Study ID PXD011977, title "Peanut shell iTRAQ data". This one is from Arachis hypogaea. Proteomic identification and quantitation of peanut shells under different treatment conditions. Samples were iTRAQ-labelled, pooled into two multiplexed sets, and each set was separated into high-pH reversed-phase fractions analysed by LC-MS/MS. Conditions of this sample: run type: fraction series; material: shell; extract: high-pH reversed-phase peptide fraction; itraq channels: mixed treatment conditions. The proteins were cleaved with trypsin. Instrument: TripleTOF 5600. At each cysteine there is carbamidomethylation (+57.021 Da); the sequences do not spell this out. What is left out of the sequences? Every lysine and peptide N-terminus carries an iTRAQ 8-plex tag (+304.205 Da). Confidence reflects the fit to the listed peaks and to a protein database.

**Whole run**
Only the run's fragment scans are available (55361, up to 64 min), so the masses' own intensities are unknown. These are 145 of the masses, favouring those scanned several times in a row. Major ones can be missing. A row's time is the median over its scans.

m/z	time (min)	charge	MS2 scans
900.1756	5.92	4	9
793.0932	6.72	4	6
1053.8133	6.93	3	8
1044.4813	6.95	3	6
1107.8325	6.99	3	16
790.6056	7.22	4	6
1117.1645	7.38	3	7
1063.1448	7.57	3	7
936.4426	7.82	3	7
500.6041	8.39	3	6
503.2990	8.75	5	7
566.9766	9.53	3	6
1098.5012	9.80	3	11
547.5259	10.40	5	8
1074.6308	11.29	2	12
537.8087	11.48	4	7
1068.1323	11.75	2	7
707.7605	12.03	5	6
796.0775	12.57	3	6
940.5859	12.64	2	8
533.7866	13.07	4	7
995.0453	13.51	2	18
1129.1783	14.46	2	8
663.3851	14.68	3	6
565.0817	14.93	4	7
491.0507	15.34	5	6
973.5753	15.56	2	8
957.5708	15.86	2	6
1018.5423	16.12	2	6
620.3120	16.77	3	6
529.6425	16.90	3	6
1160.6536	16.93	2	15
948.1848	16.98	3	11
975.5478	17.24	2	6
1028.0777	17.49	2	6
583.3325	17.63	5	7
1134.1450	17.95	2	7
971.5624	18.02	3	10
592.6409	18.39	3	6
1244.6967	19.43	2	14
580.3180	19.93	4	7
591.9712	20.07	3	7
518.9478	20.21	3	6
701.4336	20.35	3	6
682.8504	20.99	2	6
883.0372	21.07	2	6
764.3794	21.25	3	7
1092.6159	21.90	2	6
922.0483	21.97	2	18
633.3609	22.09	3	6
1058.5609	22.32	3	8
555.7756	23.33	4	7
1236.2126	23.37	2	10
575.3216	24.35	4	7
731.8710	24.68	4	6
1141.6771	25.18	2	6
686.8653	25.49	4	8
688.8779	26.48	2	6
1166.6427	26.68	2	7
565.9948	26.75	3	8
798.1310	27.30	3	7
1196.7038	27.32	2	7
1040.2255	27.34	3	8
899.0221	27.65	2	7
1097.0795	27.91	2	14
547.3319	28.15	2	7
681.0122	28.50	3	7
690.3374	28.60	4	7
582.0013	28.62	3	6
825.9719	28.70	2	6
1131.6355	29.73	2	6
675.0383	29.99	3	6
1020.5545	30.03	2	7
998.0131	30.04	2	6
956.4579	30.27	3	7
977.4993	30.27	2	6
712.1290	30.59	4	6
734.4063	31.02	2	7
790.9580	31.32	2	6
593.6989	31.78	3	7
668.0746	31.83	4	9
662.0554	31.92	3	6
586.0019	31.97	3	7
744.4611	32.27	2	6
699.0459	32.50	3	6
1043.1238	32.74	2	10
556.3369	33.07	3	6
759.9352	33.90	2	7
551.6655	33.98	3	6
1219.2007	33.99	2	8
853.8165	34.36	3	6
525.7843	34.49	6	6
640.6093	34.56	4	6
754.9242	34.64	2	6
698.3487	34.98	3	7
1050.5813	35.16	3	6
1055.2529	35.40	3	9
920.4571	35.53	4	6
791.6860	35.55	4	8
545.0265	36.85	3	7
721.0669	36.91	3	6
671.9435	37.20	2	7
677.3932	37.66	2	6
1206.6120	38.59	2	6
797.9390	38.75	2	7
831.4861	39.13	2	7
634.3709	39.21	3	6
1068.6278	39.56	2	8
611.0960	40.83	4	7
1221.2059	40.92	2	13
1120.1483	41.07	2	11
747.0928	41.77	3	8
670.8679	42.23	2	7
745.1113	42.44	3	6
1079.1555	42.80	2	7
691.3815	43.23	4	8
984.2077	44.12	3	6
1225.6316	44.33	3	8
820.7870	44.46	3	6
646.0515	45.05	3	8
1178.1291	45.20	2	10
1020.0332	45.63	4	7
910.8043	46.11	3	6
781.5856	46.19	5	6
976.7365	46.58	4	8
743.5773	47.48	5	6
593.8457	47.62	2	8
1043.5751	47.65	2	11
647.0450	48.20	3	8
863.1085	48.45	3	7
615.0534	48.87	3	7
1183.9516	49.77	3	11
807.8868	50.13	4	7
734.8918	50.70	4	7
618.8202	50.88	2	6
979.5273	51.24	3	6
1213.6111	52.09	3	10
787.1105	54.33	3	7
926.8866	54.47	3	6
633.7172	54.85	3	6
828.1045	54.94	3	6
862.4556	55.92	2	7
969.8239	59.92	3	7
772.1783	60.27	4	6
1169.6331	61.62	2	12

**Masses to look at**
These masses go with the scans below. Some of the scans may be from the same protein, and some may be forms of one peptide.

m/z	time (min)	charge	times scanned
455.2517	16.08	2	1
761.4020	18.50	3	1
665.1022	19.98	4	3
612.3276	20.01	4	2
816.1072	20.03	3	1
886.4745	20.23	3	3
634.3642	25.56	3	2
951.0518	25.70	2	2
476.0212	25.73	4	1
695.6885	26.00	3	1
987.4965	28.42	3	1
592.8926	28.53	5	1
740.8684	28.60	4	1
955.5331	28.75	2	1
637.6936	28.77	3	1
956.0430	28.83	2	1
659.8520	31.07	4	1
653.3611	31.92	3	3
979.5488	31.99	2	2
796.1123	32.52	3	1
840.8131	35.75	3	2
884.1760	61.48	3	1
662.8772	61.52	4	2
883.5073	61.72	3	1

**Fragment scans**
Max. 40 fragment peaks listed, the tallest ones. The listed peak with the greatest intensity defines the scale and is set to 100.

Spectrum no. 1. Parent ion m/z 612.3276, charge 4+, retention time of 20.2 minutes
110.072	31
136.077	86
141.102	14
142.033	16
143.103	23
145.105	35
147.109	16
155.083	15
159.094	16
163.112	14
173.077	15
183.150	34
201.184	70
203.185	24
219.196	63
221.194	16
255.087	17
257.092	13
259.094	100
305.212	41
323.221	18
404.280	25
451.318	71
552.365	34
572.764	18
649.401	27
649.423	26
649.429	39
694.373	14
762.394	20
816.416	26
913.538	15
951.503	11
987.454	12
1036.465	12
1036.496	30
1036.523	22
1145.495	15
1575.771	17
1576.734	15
Possible peptides:
#1 PQGDNYGPISTVYTPTK [very likely]
Fragment assignments: 136.077 -> Y immonium; 451.318 -> y1; 305.212 -> intact tag; 552.365 -> y2; 1036.496 -> b7; 649.423 -> y3; 816.416 -> b5; 913.538 -> y5

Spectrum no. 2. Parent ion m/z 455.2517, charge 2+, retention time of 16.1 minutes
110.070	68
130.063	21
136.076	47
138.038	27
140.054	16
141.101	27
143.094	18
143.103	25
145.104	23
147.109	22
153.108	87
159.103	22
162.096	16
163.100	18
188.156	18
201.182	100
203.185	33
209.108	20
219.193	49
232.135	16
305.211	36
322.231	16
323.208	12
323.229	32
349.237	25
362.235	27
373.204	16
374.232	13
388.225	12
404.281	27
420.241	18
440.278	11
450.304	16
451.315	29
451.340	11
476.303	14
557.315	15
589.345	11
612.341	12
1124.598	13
Possible peptides: unknown

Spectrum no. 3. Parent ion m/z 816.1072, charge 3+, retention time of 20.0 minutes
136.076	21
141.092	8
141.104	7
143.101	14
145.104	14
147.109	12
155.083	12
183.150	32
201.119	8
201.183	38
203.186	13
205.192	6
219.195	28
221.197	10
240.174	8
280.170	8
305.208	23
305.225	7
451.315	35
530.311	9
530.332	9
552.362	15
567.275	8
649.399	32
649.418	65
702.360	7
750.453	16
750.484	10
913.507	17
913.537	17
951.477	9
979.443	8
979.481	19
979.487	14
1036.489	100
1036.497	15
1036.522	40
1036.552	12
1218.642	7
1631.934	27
The same neutral mass as scan 1, in a different charge state and at about the same time. The peaks in common include scan 1's b7, y1, y2, y3 and y5.
Possible peptides:
#1 PQGDNYGPISTVYTPTK [near certain]
Fragment assignments: 649.418 -> y3; 451.315 -> y1; 136.076 -> Y immonium; 979.481 -> b6; 913.537 -> y5; 750.453 -> y4; 552.362 -> y2; 1036.497 -> b7; 951.477 -> a6; 530.332 -> b2; 702.360 -> b4

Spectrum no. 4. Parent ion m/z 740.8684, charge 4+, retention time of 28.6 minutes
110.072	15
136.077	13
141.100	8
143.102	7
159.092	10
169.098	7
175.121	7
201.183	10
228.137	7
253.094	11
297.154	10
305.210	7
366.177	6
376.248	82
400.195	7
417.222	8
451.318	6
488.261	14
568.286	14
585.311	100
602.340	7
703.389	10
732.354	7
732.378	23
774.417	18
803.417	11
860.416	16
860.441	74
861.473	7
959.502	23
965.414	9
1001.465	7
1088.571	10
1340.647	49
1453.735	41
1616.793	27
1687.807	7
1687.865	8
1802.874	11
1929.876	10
Possible peptides:
#1 APETAWQHDLYADQAVGAFPAQGGR [near certain]
Fragment assignments: 585.311 -> y6; 376.248 -> b1; 860.441 -> y9; 1340.647 -> b9; 1453.735 -> b10; 1616.793 -> b11; 959.502 -> y10; 732.378 -> y7; 774.417 -> b5; 110.072 -> H immonium; 488.261 -> y5; 568.286 -> y6-NH3; 136.077 -> Y immonium; 803.417 -> y8; 1802.874 -> b13; 253.094 -> internal HD; 703.389 -> b4; 159.092 -> W immonium; 1088.571 -> b7; 297.154 -> internal PAQ; 1687.865 -> b12; 417.222 -> y4; 175.121 -> y1; 400.195 -> y4-NH3; 1001.465 -> b15^2; 602.340 -> b3; 305.210 -> intact tag; 169.098 -> internal PA; 366.177 -> internal HDL

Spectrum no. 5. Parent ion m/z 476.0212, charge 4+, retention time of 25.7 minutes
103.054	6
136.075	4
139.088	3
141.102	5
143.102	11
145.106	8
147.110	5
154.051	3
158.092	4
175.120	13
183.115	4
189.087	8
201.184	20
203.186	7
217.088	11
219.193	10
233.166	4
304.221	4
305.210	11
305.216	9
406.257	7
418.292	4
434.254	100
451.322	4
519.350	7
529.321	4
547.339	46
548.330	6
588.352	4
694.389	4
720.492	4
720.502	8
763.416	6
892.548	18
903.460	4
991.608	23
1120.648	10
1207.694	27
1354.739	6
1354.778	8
Possible peptides:
#1 ELFSEVGDLKR [near certain]
Fragment assignments: 434.254 -> b1; 547.339 -> b2; 1207.694 -> y8; 991.608 -> y6; 892.548 -> y5; 175.120 -> y1; 305.210 -> intact tag; 1120.648 -> y7; 720.502 -> y3; 1354.778 -> y9; 406.257 -> a1; 519.350 -> a2; 763.416 -> b4-H2O; 529.321 -> b2-H2O; 158.092 -> y1-NH3

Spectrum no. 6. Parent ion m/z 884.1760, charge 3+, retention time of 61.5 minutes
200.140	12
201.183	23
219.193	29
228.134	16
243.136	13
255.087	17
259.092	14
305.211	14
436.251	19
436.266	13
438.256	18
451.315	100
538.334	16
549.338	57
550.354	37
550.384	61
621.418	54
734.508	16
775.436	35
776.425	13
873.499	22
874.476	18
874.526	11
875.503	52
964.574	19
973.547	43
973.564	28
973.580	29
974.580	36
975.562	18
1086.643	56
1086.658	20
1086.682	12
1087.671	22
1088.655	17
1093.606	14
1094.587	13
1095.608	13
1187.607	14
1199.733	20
Possible peptides:
#1 MLPEVVLLENIEDDLAVK selected as M+2 [very likely]
#2 MLPEVVLLEN[Deamidated]IEDDLAVK selected as M+1 [long shot]
Deamidation and a 13C precursor both add about 1 Da.
Fragment assignments under the best match: 451.315 -> y1; 550.384 -> y2; 549.338 -> b2; 621.418 -> y3; 775.436 -> b4; 973.564 -> b6; 1199.733 -> b8; 1086.658 -> b7; 964.574 -> y6; 436.251 -> b1; 228.134 -> internal NI; 734.508 -> y4; 305.211 -> intact tag; 1093.606 -> y7; 200.140 -> internal NI-CO

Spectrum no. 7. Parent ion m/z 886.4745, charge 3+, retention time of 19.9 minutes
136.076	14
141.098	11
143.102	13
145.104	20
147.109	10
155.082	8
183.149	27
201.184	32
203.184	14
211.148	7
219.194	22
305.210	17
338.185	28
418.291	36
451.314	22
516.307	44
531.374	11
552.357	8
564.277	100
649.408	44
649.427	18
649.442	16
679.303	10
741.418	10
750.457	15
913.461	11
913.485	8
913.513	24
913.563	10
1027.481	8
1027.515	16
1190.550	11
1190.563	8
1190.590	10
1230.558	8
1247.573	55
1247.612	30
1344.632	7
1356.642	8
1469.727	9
Against scan 3, the neutral mass is about 211.10 Da heavier. Shared peaks include scan 3's y1, y2, y3 and y4. Moved by the same mass: scan 3's b2 to 741.418 (b4 here), b4 to 913.461 (b6 here), b6 to 1190.563 (b8 here), b7 to 1247.612 (b9 here).
Possible peptides:
#1 PNPQGDNYGPISTVYTPTK [near certain]
Fragment assignments: 516.307 -> b2; 1247.612 -> b9; 913.513 -> y5; 451.314 -> y1; 649.427 -> y3; 305.210 -> intact tag; 1027.515 -> b7; 750.457 -> y4; 136.076 -> Y immonium; 913.461 -> b6; 741.418 -> b4; 552.357 -> y2; 1190.563 -> b8; 1230.558 -> b9-NH3; 1344.632 -> b10

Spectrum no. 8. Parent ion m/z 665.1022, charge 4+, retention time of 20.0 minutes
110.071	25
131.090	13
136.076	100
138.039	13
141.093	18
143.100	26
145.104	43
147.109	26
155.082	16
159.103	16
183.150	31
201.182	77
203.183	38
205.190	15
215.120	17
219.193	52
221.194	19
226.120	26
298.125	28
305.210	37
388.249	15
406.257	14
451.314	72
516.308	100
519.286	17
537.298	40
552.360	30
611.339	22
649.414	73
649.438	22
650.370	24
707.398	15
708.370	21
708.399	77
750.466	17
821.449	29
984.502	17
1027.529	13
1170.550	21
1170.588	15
The same neutral mass as scan 7, at another charge and at about the same time. The peaks in common include scan 7's b2, b7, y1, y2, y3 and y4.
Possible peptides:
#1 PNPQGDNYGPISTVYTPTK [very likely]
Fragment assignments: 136.076 -> Y immonium; 516.308 -> b2; 649.414 -> y3; 451.314 -> y1; 305.210 -> intact tag; 552.360 -> y2; 750.466 -> y4; 1027.529 -> b7

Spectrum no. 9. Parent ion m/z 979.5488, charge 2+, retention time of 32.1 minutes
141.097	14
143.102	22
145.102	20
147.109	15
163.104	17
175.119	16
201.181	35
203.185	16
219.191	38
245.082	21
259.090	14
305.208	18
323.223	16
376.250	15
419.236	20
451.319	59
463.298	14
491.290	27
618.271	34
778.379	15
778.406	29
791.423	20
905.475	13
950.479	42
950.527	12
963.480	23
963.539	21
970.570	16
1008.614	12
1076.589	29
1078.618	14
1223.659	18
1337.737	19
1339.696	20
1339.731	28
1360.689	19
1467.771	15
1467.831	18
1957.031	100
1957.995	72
Possible peptides:
#1 WTADTAPIEAFK [toss-up]
Fragment assignments: 451.319 -> y1; 950.479 -> b6; 778.406 -> b4; 491.290 -> b1; 1360.689 -> b10; 1467.771 -> y11; 463.298 -> a1; 1008.614 -> y6

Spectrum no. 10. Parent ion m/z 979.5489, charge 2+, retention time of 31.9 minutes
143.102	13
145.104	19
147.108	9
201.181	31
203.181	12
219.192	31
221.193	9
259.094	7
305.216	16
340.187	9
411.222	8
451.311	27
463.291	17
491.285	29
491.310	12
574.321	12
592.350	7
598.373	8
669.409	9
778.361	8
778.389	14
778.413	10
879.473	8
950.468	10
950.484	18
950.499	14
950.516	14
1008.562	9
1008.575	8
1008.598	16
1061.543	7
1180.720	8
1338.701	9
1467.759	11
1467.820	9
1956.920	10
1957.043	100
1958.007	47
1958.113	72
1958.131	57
Possible peptides:
#1 WTADTAPIEAFK [likely]
Fragment assignments: 491.285 -> b1; 451.311 -> y1; 950.484 -> b6; 463.291 -> a1; 1008.598 -> y6; 574.321 -> b2-H2O; 778.413 -> b4; 1467.820 -> y11; 592.350 -> b2

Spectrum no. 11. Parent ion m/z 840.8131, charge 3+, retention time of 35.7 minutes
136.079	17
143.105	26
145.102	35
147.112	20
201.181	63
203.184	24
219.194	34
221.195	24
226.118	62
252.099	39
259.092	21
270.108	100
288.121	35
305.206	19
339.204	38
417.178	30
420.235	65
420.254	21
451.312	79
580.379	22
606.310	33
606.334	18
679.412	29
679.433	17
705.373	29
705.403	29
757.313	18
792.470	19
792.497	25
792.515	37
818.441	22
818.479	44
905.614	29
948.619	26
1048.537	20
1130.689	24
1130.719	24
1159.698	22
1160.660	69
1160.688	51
Possible peptides: no confident match

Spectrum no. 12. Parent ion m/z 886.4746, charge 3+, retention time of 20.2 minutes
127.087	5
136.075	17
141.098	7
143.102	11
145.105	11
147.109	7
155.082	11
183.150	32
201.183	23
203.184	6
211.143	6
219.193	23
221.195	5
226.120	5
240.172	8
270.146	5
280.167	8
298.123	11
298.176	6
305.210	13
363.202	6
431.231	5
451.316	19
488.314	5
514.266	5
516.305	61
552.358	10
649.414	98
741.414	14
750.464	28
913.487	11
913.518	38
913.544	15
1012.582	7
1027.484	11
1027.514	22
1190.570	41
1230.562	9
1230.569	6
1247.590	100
Same precursor as scan 7 and at about the same time. Recurring here: scan 7's b7, b8, b9, y1, y2, y3, y4 and y5.
Possible peptides:
#1 PNPQGDNYGPISTVYTPTK [near certain]
Fragment assignments: 1247.590 -> b9; 649.414 -> y3; 516.305 -> b2; 1190.570 -> b8; 913.518 -> y5; 183.150 -> internal PI-CO; 750.464 -> y4; 1027.514 -> b7; 451.316 -> y1; 136.075 -> Y immonium; 741.414 -> b4; 305.210 -> intact tag; 155.082 -> internal GP; 552.358 -> y2; 1012.582 -> y6; 1230.569 -> b9-NH3; 211.143 -> internal PI; 298.176 -> internal PIS; 127.087 -> internal GP-CO; 488.314 -> a2

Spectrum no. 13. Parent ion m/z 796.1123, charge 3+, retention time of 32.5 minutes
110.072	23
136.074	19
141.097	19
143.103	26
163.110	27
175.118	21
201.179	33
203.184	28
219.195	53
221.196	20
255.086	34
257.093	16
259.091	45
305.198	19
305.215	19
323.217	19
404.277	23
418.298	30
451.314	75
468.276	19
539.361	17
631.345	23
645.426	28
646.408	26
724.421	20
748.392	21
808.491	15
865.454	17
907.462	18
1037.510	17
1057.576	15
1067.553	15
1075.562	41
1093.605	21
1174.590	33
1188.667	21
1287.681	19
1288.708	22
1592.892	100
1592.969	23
Possible peptides:
#1 VSTAIDTTLLGN[Deamidated]SYPPK [toss-up]
#2 VSTAIDTTLLGNSYPPK selected as M+1 [long shot]
Deamidation and a 13C precursor both add about 1 Da.
Fragment assignments under the best match: 451.314 -> y1; 645.426 -> y3; 404.277 -> b1; 1188.667 -> b9-H2O; 1093.605 -> b8; 305.215 -> intact tag; 136.074 -> Y immonium; 323.217 -> y3^2; 808.491 -> y4; 1067.553 -> y7

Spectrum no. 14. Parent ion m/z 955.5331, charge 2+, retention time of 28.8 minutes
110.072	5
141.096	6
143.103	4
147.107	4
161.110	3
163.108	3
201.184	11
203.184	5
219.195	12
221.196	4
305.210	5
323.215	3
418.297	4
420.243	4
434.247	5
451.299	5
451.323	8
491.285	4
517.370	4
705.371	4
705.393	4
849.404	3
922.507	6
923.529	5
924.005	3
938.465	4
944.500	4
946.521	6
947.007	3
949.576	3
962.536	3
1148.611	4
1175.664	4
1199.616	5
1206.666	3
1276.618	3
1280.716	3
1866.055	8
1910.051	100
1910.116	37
Possible peptides:
#1 QGVDGSIWQLAK [toss-up]
#2 ITSRCESLHAK [long shot]
More than one sequence is compatible with the scan.
Fragment assignments under the best match: 451.323 -> y1; 944.500 -> b7-NH3; 949.576 -> y5

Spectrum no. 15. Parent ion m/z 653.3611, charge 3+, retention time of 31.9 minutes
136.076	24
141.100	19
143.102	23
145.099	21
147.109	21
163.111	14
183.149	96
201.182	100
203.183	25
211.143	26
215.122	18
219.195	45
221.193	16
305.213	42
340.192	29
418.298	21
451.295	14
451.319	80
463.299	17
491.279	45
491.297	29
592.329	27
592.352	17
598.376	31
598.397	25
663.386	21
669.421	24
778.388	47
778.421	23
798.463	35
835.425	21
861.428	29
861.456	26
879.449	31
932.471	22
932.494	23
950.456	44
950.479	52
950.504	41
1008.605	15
Possible peptides:
#1 WTADTAPIEAFK [near certain]
Fragment assignments: 451.319 -> y1; 950.479 -> b6; 778.388 -> b4; 305.213 -> intact tag; 798.463 -> y4; 879.449 -> b5; 598.376 -> y2; 491.297 -> b1; 861.428 -> b5-H2O; 592.329 -> b2; 669.421 -> y3; 932.471 -> b6-H2O; 663.386 -> b3; 463.299 -> a1; 1008.605 -> y6

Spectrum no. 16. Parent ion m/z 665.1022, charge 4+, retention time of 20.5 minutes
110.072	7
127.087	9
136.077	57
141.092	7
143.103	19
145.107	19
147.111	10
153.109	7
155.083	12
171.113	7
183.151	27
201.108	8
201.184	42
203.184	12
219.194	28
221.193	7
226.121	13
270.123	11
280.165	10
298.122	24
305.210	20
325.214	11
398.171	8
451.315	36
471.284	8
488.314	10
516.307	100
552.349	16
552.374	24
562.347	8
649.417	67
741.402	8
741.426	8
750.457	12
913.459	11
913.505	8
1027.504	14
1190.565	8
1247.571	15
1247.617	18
The same precursor as scan 8. Recurring here: that scan's b2, y1, y3 and y4.
Possible peptides:
#1 PNPQGDNYGPISTVYTPTK [near certain]
Fragment assignments: 516.307 -> b2; 649.417 -> y3; 136.077 -> Y immonium; 451.315 -> y1; 552.374 -> y2; 305.210 -> intact tag; 1247.617 -> b9; 1027.504 -> b7; 750.457 -> y4; 155.083 -> internal GP; 325.214 -> y3^2; 913.459 -> b6; 488.314 -> a2; 127.087 -> internal GP-CO; 741.426 -> b4; 1190.565 -> b8

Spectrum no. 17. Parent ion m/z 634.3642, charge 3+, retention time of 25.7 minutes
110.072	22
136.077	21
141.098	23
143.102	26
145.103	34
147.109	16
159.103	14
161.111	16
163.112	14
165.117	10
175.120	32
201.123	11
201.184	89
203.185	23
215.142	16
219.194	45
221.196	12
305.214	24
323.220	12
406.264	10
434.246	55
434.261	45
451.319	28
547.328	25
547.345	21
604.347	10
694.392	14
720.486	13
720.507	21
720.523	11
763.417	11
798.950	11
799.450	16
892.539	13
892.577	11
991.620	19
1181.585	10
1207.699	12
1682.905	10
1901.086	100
The same neutral mass as scan 5, at another charge and at about the same time. The peaks in common include scan 5's b1, b2, y1, y3, y5, y6 and y8.
Possible peptides:
#1 ELFSEVGDLKR [near certain]
Fragment assignments: 434.261 -> b1; 175.120 -> y1; 305.214 -> intact tag; 720.507 -> y3; 547.345 -> b2; 991.620 -> y6; 892.539 -> y5; 1207.699 -> y8; 763.417 -> b4-H2O; 406.264 -> a1; 604.347 -> y8^2; 1181.585 -> b8

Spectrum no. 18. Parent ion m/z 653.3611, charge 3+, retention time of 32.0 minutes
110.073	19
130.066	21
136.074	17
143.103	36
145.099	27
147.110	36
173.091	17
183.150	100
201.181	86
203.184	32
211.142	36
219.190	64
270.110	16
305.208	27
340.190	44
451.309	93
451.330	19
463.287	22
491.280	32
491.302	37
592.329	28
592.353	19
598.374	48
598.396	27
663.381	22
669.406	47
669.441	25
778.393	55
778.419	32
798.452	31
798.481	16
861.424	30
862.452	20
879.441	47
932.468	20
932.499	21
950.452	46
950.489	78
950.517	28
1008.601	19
The same precursor as scan 15 and at about the same time. The peaks in common include that scan's b3, b4, b5, b6, y1, y3, y4 and y6.
Possible peptides:
#1 WTADTAPIEAFK [near certain]
Fragment assignments: 451.309 -> y1; 950.489 -> b6; 778.393 -> b4; 879.441 -> b5; 669.406 -> y3; 491.302 -> b1; 798.452 -> y4; 861.424 -> b5-H2O; 592.329 -> b2; 598.396 -> y2; 305.208 -> intact tag; 463.287 -> a1; 663.381 -> b3; 932.468 -> b6-H2O; 1008.601 -> y6

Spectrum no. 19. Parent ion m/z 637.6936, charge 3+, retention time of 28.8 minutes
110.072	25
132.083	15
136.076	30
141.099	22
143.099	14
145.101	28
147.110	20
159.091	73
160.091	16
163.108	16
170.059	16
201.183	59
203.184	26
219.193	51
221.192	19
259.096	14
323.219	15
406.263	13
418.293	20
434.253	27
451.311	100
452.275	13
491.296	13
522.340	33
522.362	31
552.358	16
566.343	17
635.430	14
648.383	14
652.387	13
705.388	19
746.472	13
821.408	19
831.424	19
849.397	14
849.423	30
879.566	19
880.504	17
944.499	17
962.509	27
Possible peptides:
#1 Q[Deamidated]GVDGSIWQLAK [near certain]
Fragment assignments: 451.311 -> y1; 159.091 -> W immonium; 522.362 -> y2; 849.423 -> b6; 434.253 -> b1; 962.509 -> b7; 831.424 -> b6-H2O; 566.343 -> y7-H2O^2; 944.499 -> b7-H2O; 635.430 -> y3; 406.263 -> a1; 746.472 -> y4-NH3

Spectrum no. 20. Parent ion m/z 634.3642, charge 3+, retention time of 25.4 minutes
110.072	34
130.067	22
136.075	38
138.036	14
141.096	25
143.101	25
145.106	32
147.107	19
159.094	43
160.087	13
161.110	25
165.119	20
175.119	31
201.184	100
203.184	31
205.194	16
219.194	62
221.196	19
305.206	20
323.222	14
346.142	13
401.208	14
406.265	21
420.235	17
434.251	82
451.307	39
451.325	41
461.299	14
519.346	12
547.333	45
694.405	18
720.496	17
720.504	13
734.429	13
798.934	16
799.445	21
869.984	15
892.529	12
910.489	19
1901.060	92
The same precursor as scan 17 and at about the same time. The peaks in common include that scan's b1, b2, y1 and y3.
Possible peptides:
#1 ELFSEVGDLKR [near certain]
Fragment assignments: 434.251 -> b1; 547.333 -> b2; 175.119 -> y1; 406.265 -> a1; 910.489 -> b5; 694.405 -> b3; 734.429 -> y10^2; 720.504 -> y3; 519.346 -> a2

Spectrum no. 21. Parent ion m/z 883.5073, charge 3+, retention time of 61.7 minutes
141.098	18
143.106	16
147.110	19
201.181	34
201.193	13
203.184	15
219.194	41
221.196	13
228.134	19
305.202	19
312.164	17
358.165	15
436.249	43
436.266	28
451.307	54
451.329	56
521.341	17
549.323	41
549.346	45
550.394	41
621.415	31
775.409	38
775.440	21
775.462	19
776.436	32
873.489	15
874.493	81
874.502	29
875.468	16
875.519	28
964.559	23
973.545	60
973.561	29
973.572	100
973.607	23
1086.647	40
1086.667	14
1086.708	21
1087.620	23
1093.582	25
Possible peptides:
#1 MLPEVVLLENIEDDLAVK [near certain]
Fragment assignments: 973.572 -> b6; 549.346 -> b2; 436.249 -> b1; 550.394 -> y2; 1086.647 -> b7; 621.415 -> y3; 874.502 -> b5; 1093.582 -> y7; 964.559 -> y6; 775.440 -> b4; 521.341 -> a2

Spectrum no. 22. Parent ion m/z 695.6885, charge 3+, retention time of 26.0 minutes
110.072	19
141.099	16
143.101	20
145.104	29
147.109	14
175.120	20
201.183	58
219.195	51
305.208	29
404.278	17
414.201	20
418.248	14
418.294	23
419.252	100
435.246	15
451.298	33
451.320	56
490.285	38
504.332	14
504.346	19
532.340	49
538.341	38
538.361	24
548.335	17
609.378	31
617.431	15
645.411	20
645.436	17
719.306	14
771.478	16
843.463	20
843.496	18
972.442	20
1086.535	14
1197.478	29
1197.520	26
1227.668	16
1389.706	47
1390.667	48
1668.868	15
Possible peptides:
#1 LNIYYDMQHSVLER [toss-up]
Fragment assignments: 532.340 -> b2; 418.294 -> b1; 175.120 -> y1; 110.072 -> H immonium; 504.346 -> a2; 645.436 -> b3; 617.431 -> a3; 1668.868 -> b11

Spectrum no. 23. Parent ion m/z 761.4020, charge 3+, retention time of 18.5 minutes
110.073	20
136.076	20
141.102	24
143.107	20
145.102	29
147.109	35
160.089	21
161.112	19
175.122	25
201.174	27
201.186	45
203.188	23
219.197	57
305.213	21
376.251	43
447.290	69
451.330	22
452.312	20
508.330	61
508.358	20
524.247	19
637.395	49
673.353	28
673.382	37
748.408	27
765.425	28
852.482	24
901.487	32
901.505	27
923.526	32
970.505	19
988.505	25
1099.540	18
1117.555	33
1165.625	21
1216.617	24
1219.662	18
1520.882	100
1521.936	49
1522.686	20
Possible peptides:
#1 AAPEVESELEASQEGK [near certain]
Fragment assignments: 447.290 -> b2; 508.330 -> y2; 637.395 -> y3; 376.251 -> b1; 673.382 -> b4; 1117.555 -> b8; 923.526 -> y6; 901.487 -> b6; 748.408 -> y4-NH3; 852.482 -> y5; 1165.625 -> y8; 305.213 -> intact tag; 970.505 -> b7-H2O; 1099.540 -> b8-H2O

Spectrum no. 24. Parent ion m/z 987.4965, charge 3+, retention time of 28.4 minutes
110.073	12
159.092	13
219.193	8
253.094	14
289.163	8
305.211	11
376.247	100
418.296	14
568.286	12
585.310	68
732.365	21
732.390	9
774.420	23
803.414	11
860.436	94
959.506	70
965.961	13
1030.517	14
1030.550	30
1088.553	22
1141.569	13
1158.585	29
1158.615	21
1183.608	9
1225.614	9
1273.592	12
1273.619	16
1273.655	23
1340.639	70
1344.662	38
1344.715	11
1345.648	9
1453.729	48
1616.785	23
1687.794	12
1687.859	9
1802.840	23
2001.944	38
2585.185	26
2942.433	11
The same neutral mass as scan 4, at another charge and at about the same time. Recurring here: that scan's b11, b12, b13, y6, y7, y8, y9 and y10.
Possible peptides:
#1 APETAWQHDLYADQAVGAFPAQGGR [near certain]
Fragment assignments: 376.247 -> b1; 860.436 -> y9; 959.506 -> y10; 1340.639 -> b9; 585.310 -> y6; 1453.729 -> b10; 1344.662 -> y14; 2001.944 -> b15; 1030.550 -> y11; 2585.185 -> y24; 1802.840 -> b13; 774.420 -> b5; 1616.785 -> b11; 1088.553 -> b7; 1158.615 -> y12; 1273.619 -> y13; 253.094 -> internal HD; 1141.569 -> y12-NH3; 159.092 -> W immonium; 965.961 -> b14^2; 110.073 -> H immonium; 568.286 -> y6-NH3; 803.414 -> y8; 305.211 -> intact tag; 1687.859 -> b12; 732.390 -> y7; 1225.614 -> b8; 289.163 -> y3

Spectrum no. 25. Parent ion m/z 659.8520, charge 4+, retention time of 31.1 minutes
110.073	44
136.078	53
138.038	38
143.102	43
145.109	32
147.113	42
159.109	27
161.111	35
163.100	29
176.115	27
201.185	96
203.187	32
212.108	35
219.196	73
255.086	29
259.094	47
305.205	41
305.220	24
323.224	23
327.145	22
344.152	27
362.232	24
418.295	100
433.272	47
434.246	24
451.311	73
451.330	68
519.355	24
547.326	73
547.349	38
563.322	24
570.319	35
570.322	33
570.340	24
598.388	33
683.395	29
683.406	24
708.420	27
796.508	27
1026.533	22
Possible peptides:
#1 GAHLIN[Deamidated]DVSAGQLDPNMFK [likely]
#2 GAHLINDVSAGQLDPNMFK selected as M+1 [long shot]
#3 GAHLINDVSAGQLDPN[Deamidated]MFK [long shot]
Fragment assignments under the best match: 451.311 -> y1; 433.272 -> b2; 110.073 -> H immonium; 570.322 -> b3; 598.388 -> y2; 796.508 -> b5; 344.152 -> internal SAGQ; 683.406 -> b4; 563.322 -> b8^2; 362.232 -> b1; 1026.533 -> b7

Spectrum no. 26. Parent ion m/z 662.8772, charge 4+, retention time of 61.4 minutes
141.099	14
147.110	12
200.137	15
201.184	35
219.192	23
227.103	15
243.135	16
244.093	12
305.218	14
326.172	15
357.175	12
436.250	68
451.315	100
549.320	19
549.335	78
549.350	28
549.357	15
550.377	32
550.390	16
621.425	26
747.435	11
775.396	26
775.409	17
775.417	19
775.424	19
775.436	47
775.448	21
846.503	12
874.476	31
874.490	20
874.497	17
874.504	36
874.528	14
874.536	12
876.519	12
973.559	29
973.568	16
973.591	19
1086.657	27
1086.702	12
The same neutral mass as scan 21, in a different charge state and at about the same time. The peaks in common include that scan's b1, b2, b4, b5, b6, b7, y2 and y3.
Possible peptides:
#1 MLPEVVLLENIEDDLAVK [near certain]
Fragment assignments: 451.315 -> y1; 549.335 -> b2; 436.250 -> b1; 775.436 -> b4; 874.504 -> b5; 1086.657 -> b7; 621.425 -> y3; 973.568 -> b6; 243.135 -> internal LE; 550.390 -> y2; 227.103 -> internal PE; 326.172 -> internal PEV; 357.175 -> internal LEN; 846.503 -> a5; 244.093 -> internal EN; 747.435 -> a4

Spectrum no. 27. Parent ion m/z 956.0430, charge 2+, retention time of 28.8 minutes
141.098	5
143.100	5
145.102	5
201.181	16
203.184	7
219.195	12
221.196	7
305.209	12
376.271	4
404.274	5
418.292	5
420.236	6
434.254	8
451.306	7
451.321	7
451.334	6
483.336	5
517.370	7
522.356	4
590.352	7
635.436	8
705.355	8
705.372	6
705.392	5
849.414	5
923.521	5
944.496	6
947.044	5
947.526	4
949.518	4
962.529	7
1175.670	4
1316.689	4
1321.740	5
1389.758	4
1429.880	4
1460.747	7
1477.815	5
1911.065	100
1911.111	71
Same neutral mass as scan 19, in a different charge state and at about the same time. Recurring here: scan 19's b1, b6, y1, y2 and y3.
Possible peptides:
#1 Q[Deamidated]GVDGSIWQLAK [near certain]
Fragment assignments: 1911.065 -> prec; 434.254 -> b1; 635.436 -> y3; 451.321 -> y1; 1460.747 -> b11; 590.352 -> b3; 705.372 -> b4; 944.496 -> b7-H2O; 947.044 -> prec-H2O^2; 849.414 -> b6; 1477.815 -> y11; 1321.740 -> y9; 1389.758 -> b10; 522.356 -> y2; 947.526 -> prec-NH3^2

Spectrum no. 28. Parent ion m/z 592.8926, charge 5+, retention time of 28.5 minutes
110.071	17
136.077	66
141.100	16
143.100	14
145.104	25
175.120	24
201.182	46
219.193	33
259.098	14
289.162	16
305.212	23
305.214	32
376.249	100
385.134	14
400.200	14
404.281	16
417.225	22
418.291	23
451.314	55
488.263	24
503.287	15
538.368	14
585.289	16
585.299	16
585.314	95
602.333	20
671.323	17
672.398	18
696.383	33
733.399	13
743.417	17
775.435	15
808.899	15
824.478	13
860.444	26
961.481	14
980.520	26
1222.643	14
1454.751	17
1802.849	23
Same neutral mass as scan 4, at another charge and at about the same time. Shared peaks include that scan's b1, b13, y1, y4, y5, y6 and y9.
Possible peptides:
#1 APETAWQHDLYADQAVGAFPAQGGR [very likely]
Fragment assignments: 376.249 -> b1; 585.314 -> y6; 136.077 -> Y immonium; 305.214 -> intact tag; 860.444 -> y9; 488.263 -> y5; 175.120 -> y1; 1802.849 -> b13; 417.225 -> y4; 110.071 -> H immonium; 289.162 -> y3; 808.899 -> b11^2; 400.200 -> y4-NH3

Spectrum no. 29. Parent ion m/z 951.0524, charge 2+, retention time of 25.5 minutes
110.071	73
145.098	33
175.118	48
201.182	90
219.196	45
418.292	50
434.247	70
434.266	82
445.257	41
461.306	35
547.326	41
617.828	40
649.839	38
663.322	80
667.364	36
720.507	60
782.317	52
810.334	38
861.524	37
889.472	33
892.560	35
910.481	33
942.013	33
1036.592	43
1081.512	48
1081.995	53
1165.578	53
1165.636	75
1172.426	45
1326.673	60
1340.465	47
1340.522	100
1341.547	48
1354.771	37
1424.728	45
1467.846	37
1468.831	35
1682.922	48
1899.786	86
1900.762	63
Same neutral mass as scan 20, at another charge and at about the same time. Recurring here: scan 20's b1, b5, y1 and y3.
Possible peptides:
#1 ELFSEVGDLKR [near certain]
Fragment assignments: 434.247 -> b1; 720.507 -> y3; 175.118 -> y1; 1354.771 -> y9; 1467.846 -> y10; 892.560 -> y5; 910.481 -> b5

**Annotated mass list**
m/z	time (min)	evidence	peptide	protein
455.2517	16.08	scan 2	unassigned	-
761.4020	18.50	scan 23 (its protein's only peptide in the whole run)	AAPEVESELEASQEGK	ACB domain-containing protein (A0A445CNH9) (rests on one peptide)
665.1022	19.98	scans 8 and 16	PNPQGDNYGPISTVYTPTK	Lipoxygenase (A0A445BMH6)
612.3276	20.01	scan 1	PQGDNYGPISTVYTPTK	Lipoxygenase (A0A445BMH6)
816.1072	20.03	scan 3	PQGDNYGPISTVYTPTK	Lipoxygenase (A0A445BMH6)
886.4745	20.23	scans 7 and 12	PNPQGDNYGPISTVYTPTK	Lipoxygenase (A0A445BMH6)
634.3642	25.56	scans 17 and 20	ELFSEVGDLKR	RRM domain-containing protein (A0A445BVK4)
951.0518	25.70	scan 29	ELFSEVGDLKR	RRM domain-containing protein (A0A445BVK4)
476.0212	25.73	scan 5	ELFSEVGDLKR	RRM domain-containing protein (A0A445BVK4)
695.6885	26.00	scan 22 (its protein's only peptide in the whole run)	LNIYYDMQHSVLER (uncertain)	FAR1 domain-containing protein (A0A445A541), if the peptide is right (rests on one peptide)
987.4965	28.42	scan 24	APETAWQHDLYADQAVGAFPAQGGR	RRM domain-containing protein (A0A445BVK4)
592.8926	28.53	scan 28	APETAWQHDLYADQAVGAFPAQGGR	RRM domain-containing protein (A0A445BVK4)
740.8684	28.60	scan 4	APETAWQHDLYADQAVGAFPAQGGR	RRM domain-containing protein (A0A445BVK4)
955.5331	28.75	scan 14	QGVDGSIWQLAK (uncertain)	Lipoxygenase (A0A445BMH6), if the peptide is right
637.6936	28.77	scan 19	Q[Deamidated]GVDGSIWQLAK	Lipoxygenase (A0A445BMH6)
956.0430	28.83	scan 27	Q[Deamidated]GVDGSIWQLAK	Lipoxygenase (A0A445BMH6)
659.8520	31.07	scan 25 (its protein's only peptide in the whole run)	GAHLIN[Deamidated]DVSAGQLDPNMFK (modification uncertain)	Pterin-binding domain-containing protein (A0A445CI71) (rests on one peptide)
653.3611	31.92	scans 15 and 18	WTADTAPIEAFK	Lipoxygenase (A0A445BMH6)
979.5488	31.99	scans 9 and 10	WTADTAPIEAFK (uncertain)	Lipoxygenase (A0A445BMH6), if the peptide is right
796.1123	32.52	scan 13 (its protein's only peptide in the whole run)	VSTAIDTTLLGN[Deamidated]SYPPK (only a guess)	glucan endo-1,3-beta-D-glucosidase (A0A445E2P7), if the peptide is right (rests on one peptide)
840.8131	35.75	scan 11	unassigned	-
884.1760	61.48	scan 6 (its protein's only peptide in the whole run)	MLPEVVLLENIEDDLAVK selected as M+2	DNA-directed RNA polymerases I and III subunit RPAC1 (A0A444XJ82) (rests on one peptide)
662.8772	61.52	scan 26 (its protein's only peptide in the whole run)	MLPEVVLLENIEDDLAVK	DNA-directed RNA polymerases I and III subunit RPAC1 (A0A444XJ82) (rests on one peptide)
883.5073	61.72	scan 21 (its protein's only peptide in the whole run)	MLPEVVLLENIEDDLAVK	DNA-directed RNA polymerases I and III subunit RPAC1 (A0A444XJ82) (rests on one peptide)

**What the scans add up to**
- Scans 1, 3, 7, 8, 12, 15, 16, 18, 19 and 27: 4 peptides of Lipoxygenase (Ahy_A09g045482, A0A445BMH6). These scans cover residues 481-511 and 801-812 of its 867 residues. Scans 9, 10 and 14 may belong here too.
- Scans 4, 5, 17, 20, 24, 28 and 29: 2 peptides of RRM domain-containing protein (Ahy_A08g039194, A0A445BVK4). These scans cover residues 57-81 and 107-117 of its 248 residues.